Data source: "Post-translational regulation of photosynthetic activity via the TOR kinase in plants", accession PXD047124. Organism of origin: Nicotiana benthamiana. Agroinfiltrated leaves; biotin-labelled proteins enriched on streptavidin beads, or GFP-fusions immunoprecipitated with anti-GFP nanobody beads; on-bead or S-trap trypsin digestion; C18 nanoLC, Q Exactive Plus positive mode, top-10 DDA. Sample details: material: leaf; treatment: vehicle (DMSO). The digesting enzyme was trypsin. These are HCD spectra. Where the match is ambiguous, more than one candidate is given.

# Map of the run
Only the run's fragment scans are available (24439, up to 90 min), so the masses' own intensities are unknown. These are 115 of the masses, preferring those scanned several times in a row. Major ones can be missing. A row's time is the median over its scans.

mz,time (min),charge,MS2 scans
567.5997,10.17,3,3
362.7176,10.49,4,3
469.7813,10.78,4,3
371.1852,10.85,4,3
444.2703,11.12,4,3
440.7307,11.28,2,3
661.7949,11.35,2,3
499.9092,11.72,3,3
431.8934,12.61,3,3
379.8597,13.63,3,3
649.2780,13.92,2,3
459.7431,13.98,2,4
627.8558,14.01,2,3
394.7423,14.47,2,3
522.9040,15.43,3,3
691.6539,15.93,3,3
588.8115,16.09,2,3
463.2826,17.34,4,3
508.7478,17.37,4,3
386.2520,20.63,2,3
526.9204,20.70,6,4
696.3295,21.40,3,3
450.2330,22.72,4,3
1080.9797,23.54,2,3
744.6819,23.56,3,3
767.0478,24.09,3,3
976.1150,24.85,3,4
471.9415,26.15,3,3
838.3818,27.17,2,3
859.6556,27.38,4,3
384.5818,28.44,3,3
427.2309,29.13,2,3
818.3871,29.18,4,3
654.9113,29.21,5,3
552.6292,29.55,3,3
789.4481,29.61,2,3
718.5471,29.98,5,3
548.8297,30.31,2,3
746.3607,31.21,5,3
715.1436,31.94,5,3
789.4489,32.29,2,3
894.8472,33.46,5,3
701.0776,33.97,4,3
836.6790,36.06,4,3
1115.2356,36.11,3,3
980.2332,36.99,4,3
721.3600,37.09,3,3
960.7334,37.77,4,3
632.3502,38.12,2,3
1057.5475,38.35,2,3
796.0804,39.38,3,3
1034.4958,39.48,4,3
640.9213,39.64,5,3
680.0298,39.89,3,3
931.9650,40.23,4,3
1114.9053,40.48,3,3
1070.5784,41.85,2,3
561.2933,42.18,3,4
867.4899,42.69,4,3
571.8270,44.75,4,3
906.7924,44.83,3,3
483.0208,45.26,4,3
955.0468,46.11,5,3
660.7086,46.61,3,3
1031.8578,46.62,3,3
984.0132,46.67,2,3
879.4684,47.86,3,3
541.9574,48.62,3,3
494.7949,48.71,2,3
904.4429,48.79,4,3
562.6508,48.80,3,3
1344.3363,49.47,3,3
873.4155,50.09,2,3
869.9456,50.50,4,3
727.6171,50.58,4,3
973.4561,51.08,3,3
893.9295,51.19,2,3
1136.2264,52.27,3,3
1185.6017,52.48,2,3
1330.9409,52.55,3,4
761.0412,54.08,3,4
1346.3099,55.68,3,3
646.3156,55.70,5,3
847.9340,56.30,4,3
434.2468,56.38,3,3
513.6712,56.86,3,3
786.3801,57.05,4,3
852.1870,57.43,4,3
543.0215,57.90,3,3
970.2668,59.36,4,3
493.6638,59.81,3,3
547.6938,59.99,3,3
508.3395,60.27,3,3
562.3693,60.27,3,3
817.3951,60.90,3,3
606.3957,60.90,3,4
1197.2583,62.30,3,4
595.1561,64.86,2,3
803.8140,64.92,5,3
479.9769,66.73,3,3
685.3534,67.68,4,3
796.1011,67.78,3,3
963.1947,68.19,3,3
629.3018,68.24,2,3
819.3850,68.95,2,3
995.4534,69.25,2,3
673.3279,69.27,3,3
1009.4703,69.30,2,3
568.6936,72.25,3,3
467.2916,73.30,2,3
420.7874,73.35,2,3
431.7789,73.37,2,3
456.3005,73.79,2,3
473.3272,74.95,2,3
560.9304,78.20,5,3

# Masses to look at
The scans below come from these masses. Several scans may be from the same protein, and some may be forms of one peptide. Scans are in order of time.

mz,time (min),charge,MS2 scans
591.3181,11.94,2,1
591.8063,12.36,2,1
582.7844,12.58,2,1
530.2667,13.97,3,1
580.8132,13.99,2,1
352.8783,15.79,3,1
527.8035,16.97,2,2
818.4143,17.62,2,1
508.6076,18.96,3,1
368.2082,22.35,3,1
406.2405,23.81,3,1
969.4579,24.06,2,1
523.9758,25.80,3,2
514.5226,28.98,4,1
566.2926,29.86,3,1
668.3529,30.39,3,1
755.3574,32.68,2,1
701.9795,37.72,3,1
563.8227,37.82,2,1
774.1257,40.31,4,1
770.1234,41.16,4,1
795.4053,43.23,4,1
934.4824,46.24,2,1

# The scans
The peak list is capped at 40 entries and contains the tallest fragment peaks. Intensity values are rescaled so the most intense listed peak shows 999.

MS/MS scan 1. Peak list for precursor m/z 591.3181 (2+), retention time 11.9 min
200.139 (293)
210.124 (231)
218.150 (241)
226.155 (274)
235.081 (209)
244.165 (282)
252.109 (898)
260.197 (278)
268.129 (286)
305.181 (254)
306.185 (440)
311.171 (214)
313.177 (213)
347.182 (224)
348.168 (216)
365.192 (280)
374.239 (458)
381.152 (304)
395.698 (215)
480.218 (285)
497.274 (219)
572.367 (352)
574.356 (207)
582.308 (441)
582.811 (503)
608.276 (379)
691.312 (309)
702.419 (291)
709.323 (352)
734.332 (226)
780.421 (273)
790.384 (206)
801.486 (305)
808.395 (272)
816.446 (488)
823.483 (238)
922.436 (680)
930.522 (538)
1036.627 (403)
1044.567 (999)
Ranked matches:
1) HNEVQTVNIK | 99%
Source protein: Coatomer subunit beta'-1 (LOC107788062, A0AC58SQQ8, Nicotiana tabacum)
Fragment assignments: 260.197: y2; 374.239: y3; 574.356: y5; 702.419: y6; 801.486: y7; 930.522: y8; 1044.567: y9; 252.109: b2; 381.152: b3; 480.218: b4; 608.276: b5; 709.323: b6; 808.395: b7; 922.436: b8; 235.081: b2-NH3; 691.312: b6-H2O; 790.384: b7-H2O; 395.698: b7-H2O^2; 582.308: p-H2O^2; 582.811: p-H2O^2 13C

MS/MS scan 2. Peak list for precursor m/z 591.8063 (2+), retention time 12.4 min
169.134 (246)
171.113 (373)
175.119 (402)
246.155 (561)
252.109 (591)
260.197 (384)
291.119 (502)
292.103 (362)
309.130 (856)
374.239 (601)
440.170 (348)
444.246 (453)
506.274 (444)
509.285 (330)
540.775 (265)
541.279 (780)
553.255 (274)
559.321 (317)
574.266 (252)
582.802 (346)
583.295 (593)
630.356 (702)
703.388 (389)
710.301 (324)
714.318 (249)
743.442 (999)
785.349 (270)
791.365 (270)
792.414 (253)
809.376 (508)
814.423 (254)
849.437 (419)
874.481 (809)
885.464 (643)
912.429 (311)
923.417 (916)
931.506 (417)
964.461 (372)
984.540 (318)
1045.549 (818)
Relative to scan 1, the neutral mass is about 0.98 Da heavier. Recurring here: scan 1's b2, y2 and y3. Moved by the same mass: that scan's b6 to 710.301, b7 to 809.376, b8 to 923.417, y6 to 703.388, y8 to 931.506.
Ranked matches:
1) HNEVQ[Deamidated]TVNIK | 95%
Source protein: Coatomer subunit beta'-1 (LOC107788062, A0AC58SQQ8, Nicotiana tabacum)
Fragment assignments: 260.197: y2; 374.239: y3; 703.388: y6; 931.506: y8; 1045.549: y9; 252.109: b2; 710.301: b6; 809.376: b7; 923.417: b8; 791.365: b7-H2O; 582.802: p-H2O^2; 583.295: p-NH3^2

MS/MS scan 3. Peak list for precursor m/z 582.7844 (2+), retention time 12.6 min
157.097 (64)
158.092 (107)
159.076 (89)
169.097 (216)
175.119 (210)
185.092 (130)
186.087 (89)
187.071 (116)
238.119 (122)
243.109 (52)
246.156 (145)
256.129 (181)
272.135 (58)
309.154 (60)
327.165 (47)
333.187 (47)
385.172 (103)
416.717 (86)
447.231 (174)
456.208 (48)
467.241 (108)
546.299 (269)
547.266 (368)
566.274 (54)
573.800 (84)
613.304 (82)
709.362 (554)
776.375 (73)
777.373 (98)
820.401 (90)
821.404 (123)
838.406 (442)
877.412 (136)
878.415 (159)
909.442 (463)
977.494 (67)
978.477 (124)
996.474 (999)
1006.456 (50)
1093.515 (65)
Ranked matches:
1) APSAEYVNASR | 99%
Source protein: Elongation factor 1-delta 1-like isoform X1 (LOC104238113, A0A1U7XW19, Nicotiana sylvestris)
Fragment assignments: 175.119: y1; 333.187: y3; 447.231: y4; 546.299: y5; 709.362: y6; 838.406: y7; 909.442: y8; 996.474: y9; 547.266: y10^2; 169.097: b2; 256.129: b3; 327.165: b4; 456.208: b5; 158.092: y1-NH3; 820.401: y7-H2O; 238.119: b3-H2O; 309.154: b4-H2O; 157.097: int(PS-CO); 159.076: int(SA); 185.092: int(PS); 186.087: int(NA); 385.172: int(PSAE)

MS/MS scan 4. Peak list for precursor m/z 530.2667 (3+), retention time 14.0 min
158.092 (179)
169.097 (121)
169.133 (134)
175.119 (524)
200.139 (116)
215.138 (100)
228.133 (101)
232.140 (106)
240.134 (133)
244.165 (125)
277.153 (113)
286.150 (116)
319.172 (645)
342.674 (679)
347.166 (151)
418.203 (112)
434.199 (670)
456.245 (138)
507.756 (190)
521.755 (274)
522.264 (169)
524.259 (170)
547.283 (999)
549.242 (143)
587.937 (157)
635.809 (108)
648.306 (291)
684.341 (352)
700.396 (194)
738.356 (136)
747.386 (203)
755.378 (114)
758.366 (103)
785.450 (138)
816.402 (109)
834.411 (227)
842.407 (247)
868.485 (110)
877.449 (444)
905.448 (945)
Ranked matches:
1) YNRDVVSAHLDSGR | 99%
Source protein: Coatomer subunit beta'-1 (LOC107788062, A0AC58SQQ8, Nicotiana tabacum)
Fragment assignments: 175.119: y1; 232.140: y2; 319.172: y3; 434.199: y4; 547.283: y5; 684.341: y6; 342.674: y6^2; 755.378: y7; 842.407: y8; 549.242: b4; 648.306: b5; 747.386: b6; 834.411: b7; 905.448: b8; 521.755: b9^2; 635.809: b11^2; 158.092: y1-NH3; 738.356: y7-NH3; 816.402: b7-H2O; 877.449: a8; 524.259: p-H2O^3

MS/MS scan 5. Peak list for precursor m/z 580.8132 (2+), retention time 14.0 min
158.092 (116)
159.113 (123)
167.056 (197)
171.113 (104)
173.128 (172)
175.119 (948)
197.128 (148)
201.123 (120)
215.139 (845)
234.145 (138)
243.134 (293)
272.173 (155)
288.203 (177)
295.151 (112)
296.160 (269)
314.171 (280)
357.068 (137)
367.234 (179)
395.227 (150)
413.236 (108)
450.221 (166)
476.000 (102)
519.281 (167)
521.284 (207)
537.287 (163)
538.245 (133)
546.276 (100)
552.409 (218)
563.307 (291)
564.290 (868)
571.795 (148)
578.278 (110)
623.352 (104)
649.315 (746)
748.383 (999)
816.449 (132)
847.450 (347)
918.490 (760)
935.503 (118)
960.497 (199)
Ranked matches:
1) EIAVVAQSESK | 99%
Source protein: Coatomer subunit beta'-1 (LOC107788062, A0AC58SQQ8, Nicotiana tabacum)
Fragment assignments: 234.145: y2; 450.221: y4; 578.278: y5; 649.315: y6; 748.383: y7; 847.450: y8; 918.490: y9; 243.134: b2; 314.171: b3; 413.236: b4; 296.160: b3-H2O; 395.227: b4-H2O; 215.139: a2; 171.113: int(AV)

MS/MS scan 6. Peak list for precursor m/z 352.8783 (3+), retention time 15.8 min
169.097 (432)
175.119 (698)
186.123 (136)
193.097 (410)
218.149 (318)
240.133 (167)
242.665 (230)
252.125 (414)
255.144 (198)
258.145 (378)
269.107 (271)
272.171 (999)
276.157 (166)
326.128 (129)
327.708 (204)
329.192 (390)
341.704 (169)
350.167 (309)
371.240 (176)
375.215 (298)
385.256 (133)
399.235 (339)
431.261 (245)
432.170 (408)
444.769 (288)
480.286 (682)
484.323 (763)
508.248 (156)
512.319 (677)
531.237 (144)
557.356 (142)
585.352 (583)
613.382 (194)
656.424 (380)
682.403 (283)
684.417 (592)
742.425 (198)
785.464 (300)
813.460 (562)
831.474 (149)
Ranked matches:
1) PAFRPLVEK | 99%
Source protein: Ascorbate peroxidase (APX, Q42941, Nicotiana tabacum)
Fragment assignments: 276.157: y2; 444.769: y7^2; 480.286: y8^2; 169.097: b2; 682.403: b6; 341.704: b6^2; 258.145: y2-H2O; 375.215: int(AFR)

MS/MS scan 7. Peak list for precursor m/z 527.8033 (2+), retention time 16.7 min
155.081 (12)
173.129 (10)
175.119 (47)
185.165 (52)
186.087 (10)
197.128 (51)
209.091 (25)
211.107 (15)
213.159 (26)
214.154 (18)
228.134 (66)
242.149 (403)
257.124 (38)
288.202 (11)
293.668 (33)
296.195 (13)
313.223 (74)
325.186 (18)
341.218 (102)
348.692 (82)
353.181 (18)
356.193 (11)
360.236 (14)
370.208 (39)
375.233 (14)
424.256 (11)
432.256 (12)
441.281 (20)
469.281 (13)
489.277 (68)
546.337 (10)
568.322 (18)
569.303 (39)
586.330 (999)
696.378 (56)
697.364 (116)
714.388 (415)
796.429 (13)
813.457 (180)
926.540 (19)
Ranked matches:
1) LQQVPSLNR | 80%
2) none of these | 20%
Source protein: Uncharacterized protein LOC104218397 isoform X1 (LOC104218397, A0A1U7VLF0, Nicotiana sylvestris), if the peptide is right
Fragment assignments: 175.119: y1; 489.277: y4; 586.330: y5; 293.668: y5^2; 813.457: y7; 242.149: b2; 370.208: b3; 469.281: b4; 568.322: y5-H2O; 569.303: y5-NH3; 796.429: y7-NH3; 353.181: b3-NH3; 214.154: a2; 441.281: a4; 197.128: int(VP); 228.134: int(QV); 257.124: int(QQ); 325.186: int(QVP); 356.193: int(QQV)

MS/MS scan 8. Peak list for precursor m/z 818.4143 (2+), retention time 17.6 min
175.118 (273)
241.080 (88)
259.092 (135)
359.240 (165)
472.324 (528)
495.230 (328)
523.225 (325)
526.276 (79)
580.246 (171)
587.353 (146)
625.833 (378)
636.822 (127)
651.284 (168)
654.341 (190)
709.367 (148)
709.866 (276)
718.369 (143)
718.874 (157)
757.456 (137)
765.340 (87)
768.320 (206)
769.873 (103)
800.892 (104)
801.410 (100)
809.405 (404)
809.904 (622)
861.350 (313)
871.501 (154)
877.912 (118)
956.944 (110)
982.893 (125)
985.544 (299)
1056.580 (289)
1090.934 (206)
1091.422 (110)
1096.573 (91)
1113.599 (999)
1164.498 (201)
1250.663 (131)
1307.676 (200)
Ranked matches:
1) AEQGHGANNGIDIAIR | 99%
Source protein: Ascorbate peroxidase (APX, Q42941, Nicotiana tabacum)
Fragment assignments: 175.118: y1; 359.240: y3; 472.324: y4; 587.353: y5; 757.456: y7; 871.501: y8; 985.544: y9; 1056.580: y10; 1113.599: y11; 1250.663: y12; 625.833: y12^2; 1307.676: y13; 654.341: y13^2; 718.369: y14^2; 523.225: b5; 580.246: b6; 651.284: b7; 1164.498: b12; 1096.573: y11-NH3; 709.367: y14-H2O^2; 709.866: y14-NH3^2; 861.350: b9-H2O; 495.230: a5; 809.405: p-H2O^2; 809.904: p-NH3^2; 718.874: y14^2 13C

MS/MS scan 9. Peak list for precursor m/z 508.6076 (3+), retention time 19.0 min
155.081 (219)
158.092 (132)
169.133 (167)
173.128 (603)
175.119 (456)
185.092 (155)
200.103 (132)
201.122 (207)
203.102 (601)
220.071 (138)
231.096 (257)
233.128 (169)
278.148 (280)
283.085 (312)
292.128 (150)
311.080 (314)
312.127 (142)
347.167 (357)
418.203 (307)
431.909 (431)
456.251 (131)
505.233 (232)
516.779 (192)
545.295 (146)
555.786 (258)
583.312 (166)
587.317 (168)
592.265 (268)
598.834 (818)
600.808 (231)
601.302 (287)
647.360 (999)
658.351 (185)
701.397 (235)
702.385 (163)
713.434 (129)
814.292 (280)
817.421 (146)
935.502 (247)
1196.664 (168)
Ranked matches:
1) TEPPLEGRLPDATK | 60%
2) none of these | 40%
Source protein: a variant or close relative of Ascorbate peroxidase (APX, Q42941, Nicotiana tabacum), if the peptide is right
Fragment assignments: 1196.664: y11; 598.834: y11^2; 647.360: y12^2; 431.909: y12^3; 231.096: b2; 203.102: a2

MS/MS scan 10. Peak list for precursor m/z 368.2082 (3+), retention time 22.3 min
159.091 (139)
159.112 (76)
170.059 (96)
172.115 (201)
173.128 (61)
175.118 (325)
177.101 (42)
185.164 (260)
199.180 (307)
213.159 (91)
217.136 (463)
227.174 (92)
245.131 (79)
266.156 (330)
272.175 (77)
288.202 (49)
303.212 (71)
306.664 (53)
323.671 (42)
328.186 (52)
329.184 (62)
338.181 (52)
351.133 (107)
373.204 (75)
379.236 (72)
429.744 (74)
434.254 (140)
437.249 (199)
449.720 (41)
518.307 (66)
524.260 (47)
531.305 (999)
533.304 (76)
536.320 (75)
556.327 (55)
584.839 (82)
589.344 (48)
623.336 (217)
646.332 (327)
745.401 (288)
Ranked matches:
1) MLIVDPMKR | 99%
Source protein: non-specific serine/threonine protein kinase (LOC104220174, A0A1U7VSF4, Nicotiana sylvestris)
Fragment assignments: 175.118: y1; 303.212: y2; 434.254: y3; 531.305: y4; 266.156: y4^2; 646.332: y5; 323.671: y5^2; 745.401: y6; 373.204: y6^2; 429.744: y7^2; 245.131: b2; 217.136: a2; 185.164: int(IV-CO); 199.180: int(LI-CO); 213.159: int(IV); 227.174: int(LI); 328.186: int(IVD)

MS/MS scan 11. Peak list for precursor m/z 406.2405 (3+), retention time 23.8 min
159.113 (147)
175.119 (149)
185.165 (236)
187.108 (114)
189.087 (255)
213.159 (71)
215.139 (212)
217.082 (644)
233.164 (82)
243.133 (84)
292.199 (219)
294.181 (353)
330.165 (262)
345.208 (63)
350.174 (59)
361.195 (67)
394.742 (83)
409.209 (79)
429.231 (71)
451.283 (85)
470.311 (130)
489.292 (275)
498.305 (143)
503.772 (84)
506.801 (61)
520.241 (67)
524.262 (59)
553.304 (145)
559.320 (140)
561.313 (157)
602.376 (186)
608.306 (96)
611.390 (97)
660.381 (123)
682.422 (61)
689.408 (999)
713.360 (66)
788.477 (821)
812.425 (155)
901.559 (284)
Ranked matches:
1) VSEIVSIWRK | 99%
Source protein: Coatomer subunit beta'-1 (LOC107788062, A0AC58SQQ8, Nicotiana tabacum)
Fragment assignments: 489.292: y3; 602.376: y4; 689.408: y5; 345.208: y5^2; 788.477: y6; 394.742: y6^2; 901.559: y7; 451.283: y7^2; 559.320: y9^2; 187.108: b2; 429.231: b4; 506.801: y8-H2O^2; 159.113: a2; 189.087: int(SE-CO); 215.139: int(EI-CO); 217.082: int(SE); 243.133: int(EI); 330.165: int(SEI)
Likely co-fragmented peptide: LVREIAQDFK (3+, m/z 406.90): 213.159: b2; 294.181: y2; 409.209: y3; 498.305: b4; 608.306: y5; 611.390: b5; 682.422: b6

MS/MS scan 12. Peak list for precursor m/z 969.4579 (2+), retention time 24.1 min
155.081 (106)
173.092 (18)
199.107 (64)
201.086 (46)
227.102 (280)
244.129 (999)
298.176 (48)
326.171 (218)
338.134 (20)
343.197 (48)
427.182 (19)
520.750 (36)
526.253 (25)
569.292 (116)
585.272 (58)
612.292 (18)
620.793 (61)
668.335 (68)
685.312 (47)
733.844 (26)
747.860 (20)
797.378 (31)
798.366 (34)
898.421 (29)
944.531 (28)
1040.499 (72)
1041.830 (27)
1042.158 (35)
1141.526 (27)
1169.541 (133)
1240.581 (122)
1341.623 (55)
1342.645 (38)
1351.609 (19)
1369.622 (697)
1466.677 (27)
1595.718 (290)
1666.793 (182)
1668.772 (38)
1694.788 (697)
Ranked matches:
1) LDRPADETAAEAEPEVPGA | 75%
2) none of these | 25%
Fragment assignments: 244.129: y3; 343.197: y4; 569.292: y6; 1141.526: y12; 668.335: b6; 797.378: b7; 898.421: b8; 1040.499: b10; 520.750: b10^2; 1169.541: b11; 585.272: b11^2; 1240.581: b12; 620.793: b12^2; 1369.622: b13; 685.312: b13^2; 1466.677: b14; 733.844: b14^2; 1595.718: b15; 798.366: b15^2; 1694.788: b16; 1351.609: b13-H2O; 1341.623: a13; 1666.793: a16; 155.081: int(PG); 173.092: int(TA); 199.107: int(EP-CO); 201.086: int(AE); 227.102: int(EP); 326.171: int(PEV); 427.182: int(EAEP)

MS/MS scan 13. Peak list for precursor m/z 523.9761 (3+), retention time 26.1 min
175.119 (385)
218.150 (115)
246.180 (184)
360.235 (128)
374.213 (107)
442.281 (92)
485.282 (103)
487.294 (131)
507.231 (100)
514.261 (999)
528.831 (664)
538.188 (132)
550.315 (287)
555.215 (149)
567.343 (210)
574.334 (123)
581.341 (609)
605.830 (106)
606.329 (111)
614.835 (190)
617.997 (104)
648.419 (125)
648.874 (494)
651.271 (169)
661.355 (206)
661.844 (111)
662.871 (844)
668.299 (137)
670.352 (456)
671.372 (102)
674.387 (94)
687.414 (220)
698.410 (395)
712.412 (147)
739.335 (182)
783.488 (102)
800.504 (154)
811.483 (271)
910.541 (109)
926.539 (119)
Ranked matches: no reliable match

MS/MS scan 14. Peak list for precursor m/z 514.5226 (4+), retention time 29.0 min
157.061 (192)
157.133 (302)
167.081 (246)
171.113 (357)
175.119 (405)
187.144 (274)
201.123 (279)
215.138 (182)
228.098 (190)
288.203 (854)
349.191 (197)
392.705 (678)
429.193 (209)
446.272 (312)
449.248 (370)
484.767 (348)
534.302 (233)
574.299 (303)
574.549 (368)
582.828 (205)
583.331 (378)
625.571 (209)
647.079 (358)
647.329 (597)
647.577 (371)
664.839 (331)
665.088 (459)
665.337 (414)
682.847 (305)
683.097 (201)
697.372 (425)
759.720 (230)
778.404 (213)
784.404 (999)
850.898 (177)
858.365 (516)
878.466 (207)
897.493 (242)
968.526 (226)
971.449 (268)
Ranked matches:
1) QMGLSDKDIVALSGGHTLGR | 90%
Source protein: Ascorbate peroxidase (APX, Q42941, Nicotiana tabacum)
Fragment assignments: 175.119: y1; 446.272: y4; 583.331: y5; 697.372: y7; 349.191: y7^2; 784.404: y8; 392.705: y8^2; 897.493: y9; 449.248: y9^2; 968.526: y10; 484.767: y10^2; 534.302: y11^2; 858.365: b8-NH3; 429.193: b8-H2O^2; 971.449: b9-NH3; 171.113: int(GL); 187.144: int(TL-CO); 201.123: int(LS); 215.138: int(TL)

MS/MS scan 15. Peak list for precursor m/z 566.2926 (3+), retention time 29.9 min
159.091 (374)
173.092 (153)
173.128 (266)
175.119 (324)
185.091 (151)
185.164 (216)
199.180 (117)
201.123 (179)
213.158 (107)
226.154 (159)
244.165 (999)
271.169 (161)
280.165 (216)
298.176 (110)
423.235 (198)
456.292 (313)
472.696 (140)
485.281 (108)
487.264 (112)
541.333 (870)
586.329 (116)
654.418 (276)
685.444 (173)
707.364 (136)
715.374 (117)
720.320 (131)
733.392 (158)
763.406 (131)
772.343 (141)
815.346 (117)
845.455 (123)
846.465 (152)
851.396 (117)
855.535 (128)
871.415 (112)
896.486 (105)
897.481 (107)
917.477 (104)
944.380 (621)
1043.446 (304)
Ranked matches:
1) GDWDRANEVLPSIPK | 90%
Source protein: Coatomer subunit beta'-1 (LOC107788062, A0AC58SQQ8, Nicotiana tabacum)
Fragment assignments: 244.165: y2; 541.333: y5; 271.169: y5^2; 654.418: y6; 815.346: b7; 944.380: b8; 472.696: b8^2; 1043.446: b9; 226.154: y2-H2O; 173.128: int(SI-CO); 185.091: int(PS); 185.164: int(VL-CO); 201.123: int(SI); 213.158: int(VL); 280.165: int(LPS-H2O); 298.176: int(LPS); 159.091: imm. W

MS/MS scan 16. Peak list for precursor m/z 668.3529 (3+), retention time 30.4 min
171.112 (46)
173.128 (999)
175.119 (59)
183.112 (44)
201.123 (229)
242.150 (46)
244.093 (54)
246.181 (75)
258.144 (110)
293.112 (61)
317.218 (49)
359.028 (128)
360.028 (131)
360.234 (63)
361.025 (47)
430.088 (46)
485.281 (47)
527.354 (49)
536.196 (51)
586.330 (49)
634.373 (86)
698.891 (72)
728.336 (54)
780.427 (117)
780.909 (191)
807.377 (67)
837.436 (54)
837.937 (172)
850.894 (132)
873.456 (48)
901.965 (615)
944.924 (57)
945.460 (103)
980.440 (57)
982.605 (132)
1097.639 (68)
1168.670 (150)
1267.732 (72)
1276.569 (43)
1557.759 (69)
Ranked matches:
1) SIGADYEVADGERLPLAVK | 99%
Source protein: Coatomer subunit beta'-1 (LOC107788062, A0AC58SQQ8, Nicotiana tabacum)
Fragment assignments: 246.181: y2; 317.218: y3; 527.354: y5; 982.605: y9; 1097.639: y10; 1168.670: y11; 1267.732: y12; 634.373: y12^2; 698.891: y13^2; 780.427: y14^2; 837.937: y15^2; 873.456: y16^2; 901.965: y17^2; 201.123: b2; 258.144: b3; 183.112: b2-H2O; 173.128: a2; 171.112: int(IG); 242.150: int(IGA); 244.093: int(GAD); 293.112: int(YE)

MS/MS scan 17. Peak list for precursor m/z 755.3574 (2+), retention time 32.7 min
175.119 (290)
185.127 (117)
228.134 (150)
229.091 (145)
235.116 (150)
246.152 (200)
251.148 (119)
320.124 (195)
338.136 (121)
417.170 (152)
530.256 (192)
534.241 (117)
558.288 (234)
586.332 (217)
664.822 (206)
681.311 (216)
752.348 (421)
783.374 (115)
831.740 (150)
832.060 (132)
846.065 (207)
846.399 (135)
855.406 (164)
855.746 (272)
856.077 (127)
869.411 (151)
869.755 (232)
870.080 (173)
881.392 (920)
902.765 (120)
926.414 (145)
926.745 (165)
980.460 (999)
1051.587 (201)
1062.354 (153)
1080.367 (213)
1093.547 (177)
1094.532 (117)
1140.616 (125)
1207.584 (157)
Ranked matches:
1) STNNLVEAFNNMR | 99%
Source protein: a variant or close relative of Coatomer subunit beta'-1 (LOC107788062, A0AC58SQQ8, Nicotiana tabacum)
Fragment assignments: 175.119: y1; 534.241: y4; 681.311: y5; 752.348: y6; 881.392: y7; 980.460: y8; 1093.547: y9; 1207.584: y10; 417.170: b4; 530.256: b5; 228.134: int(NL); 229.091: int(NN)

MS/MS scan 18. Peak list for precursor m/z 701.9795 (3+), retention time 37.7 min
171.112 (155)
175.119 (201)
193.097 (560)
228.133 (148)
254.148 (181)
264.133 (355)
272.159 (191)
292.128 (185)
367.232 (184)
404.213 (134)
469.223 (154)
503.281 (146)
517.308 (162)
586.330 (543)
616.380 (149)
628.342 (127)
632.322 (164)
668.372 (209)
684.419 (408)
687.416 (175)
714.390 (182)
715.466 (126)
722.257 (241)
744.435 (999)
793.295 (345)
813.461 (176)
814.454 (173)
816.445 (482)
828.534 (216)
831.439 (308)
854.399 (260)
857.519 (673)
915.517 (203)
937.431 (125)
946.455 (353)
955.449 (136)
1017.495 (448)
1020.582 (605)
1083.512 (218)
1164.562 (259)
Ranked matches:
1) [Carbamidomethyl]-YAADEDAFFADYAEAHLK | 40%
2) none of these | 60%
Source protein: Ascorbate peroxidase (APX, Q42941, Nicotiana tabacum), if the peptide is right
Fragment assignments: 668.372: y6; 831.439: y7; 946.455: y8; 1017.495: y9; 1164.562: y10; 292.128: b2; 722.257: b6; 793.295: b7; 193.097: a1; 264.133: a2

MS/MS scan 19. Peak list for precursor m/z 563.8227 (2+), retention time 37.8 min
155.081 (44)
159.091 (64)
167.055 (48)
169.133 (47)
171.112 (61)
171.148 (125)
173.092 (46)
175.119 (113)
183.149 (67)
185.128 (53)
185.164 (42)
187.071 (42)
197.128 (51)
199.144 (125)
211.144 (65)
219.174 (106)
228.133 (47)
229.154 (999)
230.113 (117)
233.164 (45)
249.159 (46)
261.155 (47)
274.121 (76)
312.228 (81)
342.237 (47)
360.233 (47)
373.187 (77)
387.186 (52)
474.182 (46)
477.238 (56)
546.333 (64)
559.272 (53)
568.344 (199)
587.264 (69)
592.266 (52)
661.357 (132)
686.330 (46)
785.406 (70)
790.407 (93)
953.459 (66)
Ranked matches:
1) VVIAESGELPL | 90%
Source protein: Peptidyl-prolyl cis-trans isomerase (LOC104233755, A0A1U7X022, Nicotiana sylvestris)
Fragment assignments: 229.154: y2; 342.237: y3; 199.144: b2; 312.228: b3; 785.406: b8; 211.144: y2-H2O; 171.148: a2; 387.186: int(SGEL)

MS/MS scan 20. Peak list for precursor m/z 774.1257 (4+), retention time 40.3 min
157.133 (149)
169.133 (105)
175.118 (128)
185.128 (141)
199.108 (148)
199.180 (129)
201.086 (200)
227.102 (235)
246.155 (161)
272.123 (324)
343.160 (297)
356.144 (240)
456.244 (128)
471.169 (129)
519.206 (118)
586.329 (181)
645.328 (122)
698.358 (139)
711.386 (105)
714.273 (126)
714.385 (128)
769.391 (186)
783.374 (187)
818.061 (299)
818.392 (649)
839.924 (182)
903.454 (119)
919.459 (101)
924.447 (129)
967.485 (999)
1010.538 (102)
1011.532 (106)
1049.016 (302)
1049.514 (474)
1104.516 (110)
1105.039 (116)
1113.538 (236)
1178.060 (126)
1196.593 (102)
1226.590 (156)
Ranked matches:
1) AAEALADPEEYPNLFEHWQIAHSVEAR | 99%
Source protein: Coatomer subunit beta'-1 (LOC107788062, A0AC58SQQ8, Nicotiana tabacum)
Fragment assignments: 175.118: y1; 246.155: y2; 698.358: y6; 769.391: y7; 1010.538: y9; 967.485: y16^2; 645.328: y16^3; 1049.016: y17^2; 1113.538: y18^2; 1178.060: y19^2; 1226.590: y20^2; 818.061: y20^3; 272.123: b3; 343.160: b4; 456.244: b5; 157.133: int(AL-CO); 185.128: int(AL); 199.108: int(PE-CO); 201.086: int(AE); 227.102: int(PE); 356.144: int(PEE); 471.169: int(DPEE); 519.206: int(PEEY); 818.392: y20^3 13C; 1011.532: y9 13C; 1049.514: y17^2 13C

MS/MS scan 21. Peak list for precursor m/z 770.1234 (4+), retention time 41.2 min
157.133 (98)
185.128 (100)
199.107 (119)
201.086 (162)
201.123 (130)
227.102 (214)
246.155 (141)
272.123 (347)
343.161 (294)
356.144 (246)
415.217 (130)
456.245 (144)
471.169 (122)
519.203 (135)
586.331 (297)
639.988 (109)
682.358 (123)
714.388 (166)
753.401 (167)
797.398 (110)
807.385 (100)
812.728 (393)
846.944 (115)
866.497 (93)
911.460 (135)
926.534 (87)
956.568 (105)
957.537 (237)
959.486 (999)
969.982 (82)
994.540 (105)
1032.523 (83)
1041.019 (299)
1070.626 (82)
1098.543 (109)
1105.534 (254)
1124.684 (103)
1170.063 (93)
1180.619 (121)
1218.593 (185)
Ranked matches:
1) AAEALADPEEYPNLFEHWQIAHAVEAR | 99%
Source protein: a variant or close relative of Coatomer subunit beta'-1 (LOC107788062, A0AC58SQQ8, Nicotiana tabacum)
Fragment assignments: 246.155: y2; 682.358: y6; 753.401: y7; 994.540: y9; 1180.619: y10; 797.398: y13^2; 959.486: y16^2; 639.988: y16^3; 1041.019: y17^2; 1105.534: y18^2; 1170.063: y19^2; 1218.593: y20^2; 812.728: y20^3; 272.123: b3; 343.161: b4; 456.245: b5; 157.133: int(AL-CO); 185.128: int(AL); 199.107: int(PE-CO); 201.086: int(AE); 227.102: int(PE); 356.144: int(PEE); 471.169: int(DPEE)

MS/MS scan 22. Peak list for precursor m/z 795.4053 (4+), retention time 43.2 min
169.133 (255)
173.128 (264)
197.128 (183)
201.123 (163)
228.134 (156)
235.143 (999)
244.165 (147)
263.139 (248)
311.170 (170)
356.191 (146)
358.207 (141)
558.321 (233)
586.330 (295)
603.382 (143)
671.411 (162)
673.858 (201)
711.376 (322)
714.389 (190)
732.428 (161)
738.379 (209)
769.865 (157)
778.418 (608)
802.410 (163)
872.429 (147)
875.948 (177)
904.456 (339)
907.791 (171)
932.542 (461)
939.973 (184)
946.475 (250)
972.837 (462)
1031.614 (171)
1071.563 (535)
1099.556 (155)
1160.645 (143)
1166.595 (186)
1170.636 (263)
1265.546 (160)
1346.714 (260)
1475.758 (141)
Ranked matches:
1) YVPVNLKDIEEAGFQEGEEVSLESLKQK | 90%
Source protein: 50S ribosomal protein L15, chloroplastic (LOC104248610, A0A1U7YWT3, Nicotiana sylvestris)
Fragment assignments: 603.382: y5; 732.428: y6; 932.542: y8; 1031.614: y9; 1160.645: y10; 1346.714: y12; 673.858: y12^2; 1475.758: y13; 738.379: y13^2; 802.410: y14^2; 875.948: y15^2; 904.456: y16^2; 939.973: y17^2; 972.837: y26^3; 263.139: b2; 586.330: b10^2; 358.207: y6-NH3^2; 235.143: a2; 169.133: int(VP-CO); 173.128: int(SL-CO); 197.128: int(VP); 201.123: int(SL); 228.134: int(NL); 311.170: int(PVN)

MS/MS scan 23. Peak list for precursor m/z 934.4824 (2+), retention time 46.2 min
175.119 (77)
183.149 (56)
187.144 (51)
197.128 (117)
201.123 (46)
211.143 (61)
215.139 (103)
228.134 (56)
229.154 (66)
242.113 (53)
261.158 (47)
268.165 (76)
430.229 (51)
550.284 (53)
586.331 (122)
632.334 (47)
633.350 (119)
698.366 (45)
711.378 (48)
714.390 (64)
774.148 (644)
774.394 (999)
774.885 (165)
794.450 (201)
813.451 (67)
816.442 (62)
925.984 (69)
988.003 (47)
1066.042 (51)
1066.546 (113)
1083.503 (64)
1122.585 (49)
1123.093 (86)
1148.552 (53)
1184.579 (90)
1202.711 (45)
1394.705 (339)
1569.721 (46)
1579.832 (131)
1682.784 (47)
Ranked matches:
1) LTASTPLTTELFMEWK | 90%
Source protein: Zinc finger CCCH domain-containing protein 11-like isoform X1 (LOC104236454, A0A1U7XCS9, Nicotiana sylvestris)
Fragment assignments: 1083.503: y8; 1184.579: y9; 1394.705: y11; 215.139: b2; 197.128: b2-H2O; 268.165: b3-H2O; 187.144: a2

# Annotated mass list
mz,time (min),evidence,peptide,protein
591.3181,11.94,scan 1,HNEVQTVNIK,Coatomer subunit beta'-1 (A0AC58SQQ8)
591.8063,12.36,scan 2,HNEVQ[Deamidated]TVNIK,Coatomer subunit beta'-1 (A0AC58SQQ8)
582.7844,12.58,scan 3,APSAEYVNASR,Elongation factor 1-delta 1-like isoform X1 (A0A1U7XW19)
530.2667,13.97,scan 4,YNRDVVSAHLDSGR,Coatomer subunit beta'-1 (A0AC58SQQ8)
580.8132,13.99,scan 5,EIAVVAQSESK,Coatomer subunit beta'-1 (A0AC58SQQ8)
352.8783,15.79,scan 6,PAFRPLVEK,APX
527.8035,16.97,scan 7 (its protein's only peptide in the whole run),LQQVPSLNR (uncertain),"Uncharacterized protein LOC104218397 isoform X1 (A0A1U7VLF0), if the peptide is right (rests on one peptide)"
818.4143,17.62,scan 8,AEQGHGANNGIDIAIR,APX
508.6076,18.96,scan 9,TEPPLEGRLPDATK (uncertain),"a variant or close relative of APX, if the peptide is right"
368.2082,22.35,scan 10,MLIVDPMKR,non-specific serine/threonine protein kinase (A0A1U7VSF4)
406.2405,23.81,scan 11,VSEIVSIWRK,Coatomer subunit beta'-1 (A0AC58SQQ8)
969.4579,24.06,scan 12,LDRPADETAAEAEPEVPGA (uncertain),-
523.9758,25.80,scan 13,unknown,-
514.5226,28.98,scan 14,QMGLSDKDIVALSGGHTLGR,APX
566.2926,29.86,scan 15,GDWDRANEVLPSIPK,Coatomer subunit beta'-1 (A0AC58SQQ8)
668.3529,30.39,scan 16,SIGADYEVADGERLPLAVK,Coatomer subunit beta'-1 (A0AC58SQQ8)
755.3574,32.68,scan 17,STNNLVEAFNNMR,a variant or close relative of Coatomer subunit beta'-1 (A0AC58SQQ8)
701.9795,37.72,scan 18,[Carbamidomethyl]-YAADEDAFFADYAEAHLK (only a guess),"APX, if the peptide is right"
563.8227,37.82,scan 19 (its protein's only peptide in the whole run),VVIAESGELPL,Peptidyl-prolyl cis-trans isomerase (A0A1U7X022) (rests on one peptide)
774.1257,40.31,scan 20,AAEALADPEEYPNLFEHWQIAHSVEAR,Coatomer subunit beta'-1 (A0AC58SQQ8)
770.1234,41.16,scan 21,AAEALADPEEYPNLFEHWQIAHAVEAR,a variant or close relative of Coatomer subunit beta'-1 (A0AC58SQQ8)
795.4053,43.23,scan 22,YVPVNLKDIEEAGFQEGEEVSLESLKQK,"50S ribosomal protein L15, chloroplastic (A0A1U7YWT3)"
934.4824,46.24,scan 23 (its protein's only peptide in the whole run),LTASTPLTTELFMEWK,Zinc finger CCCH domain-containing protein 11-like isoform X1 (A0A1U7XCS9) (rests on one peptide)

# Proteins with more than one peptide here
- Scans 1, 2, 4, 5, 11, 15, 16, 17, 20 and 21: 9 peptides of Coatomer subunit beta'-1 (LOC107788062, A0AC58SQQ8, Nicotiana tabacum) or of its close relatives.
- Scans 6, 8 and 14: 3 peptides of Ascorbate peroxidase (APX, Q42941, Nicotiana tabacum). These scans cover residues 64-79, 148-167 and 215-223 of its 250 residues. Scans 9 and 18 may belong here too.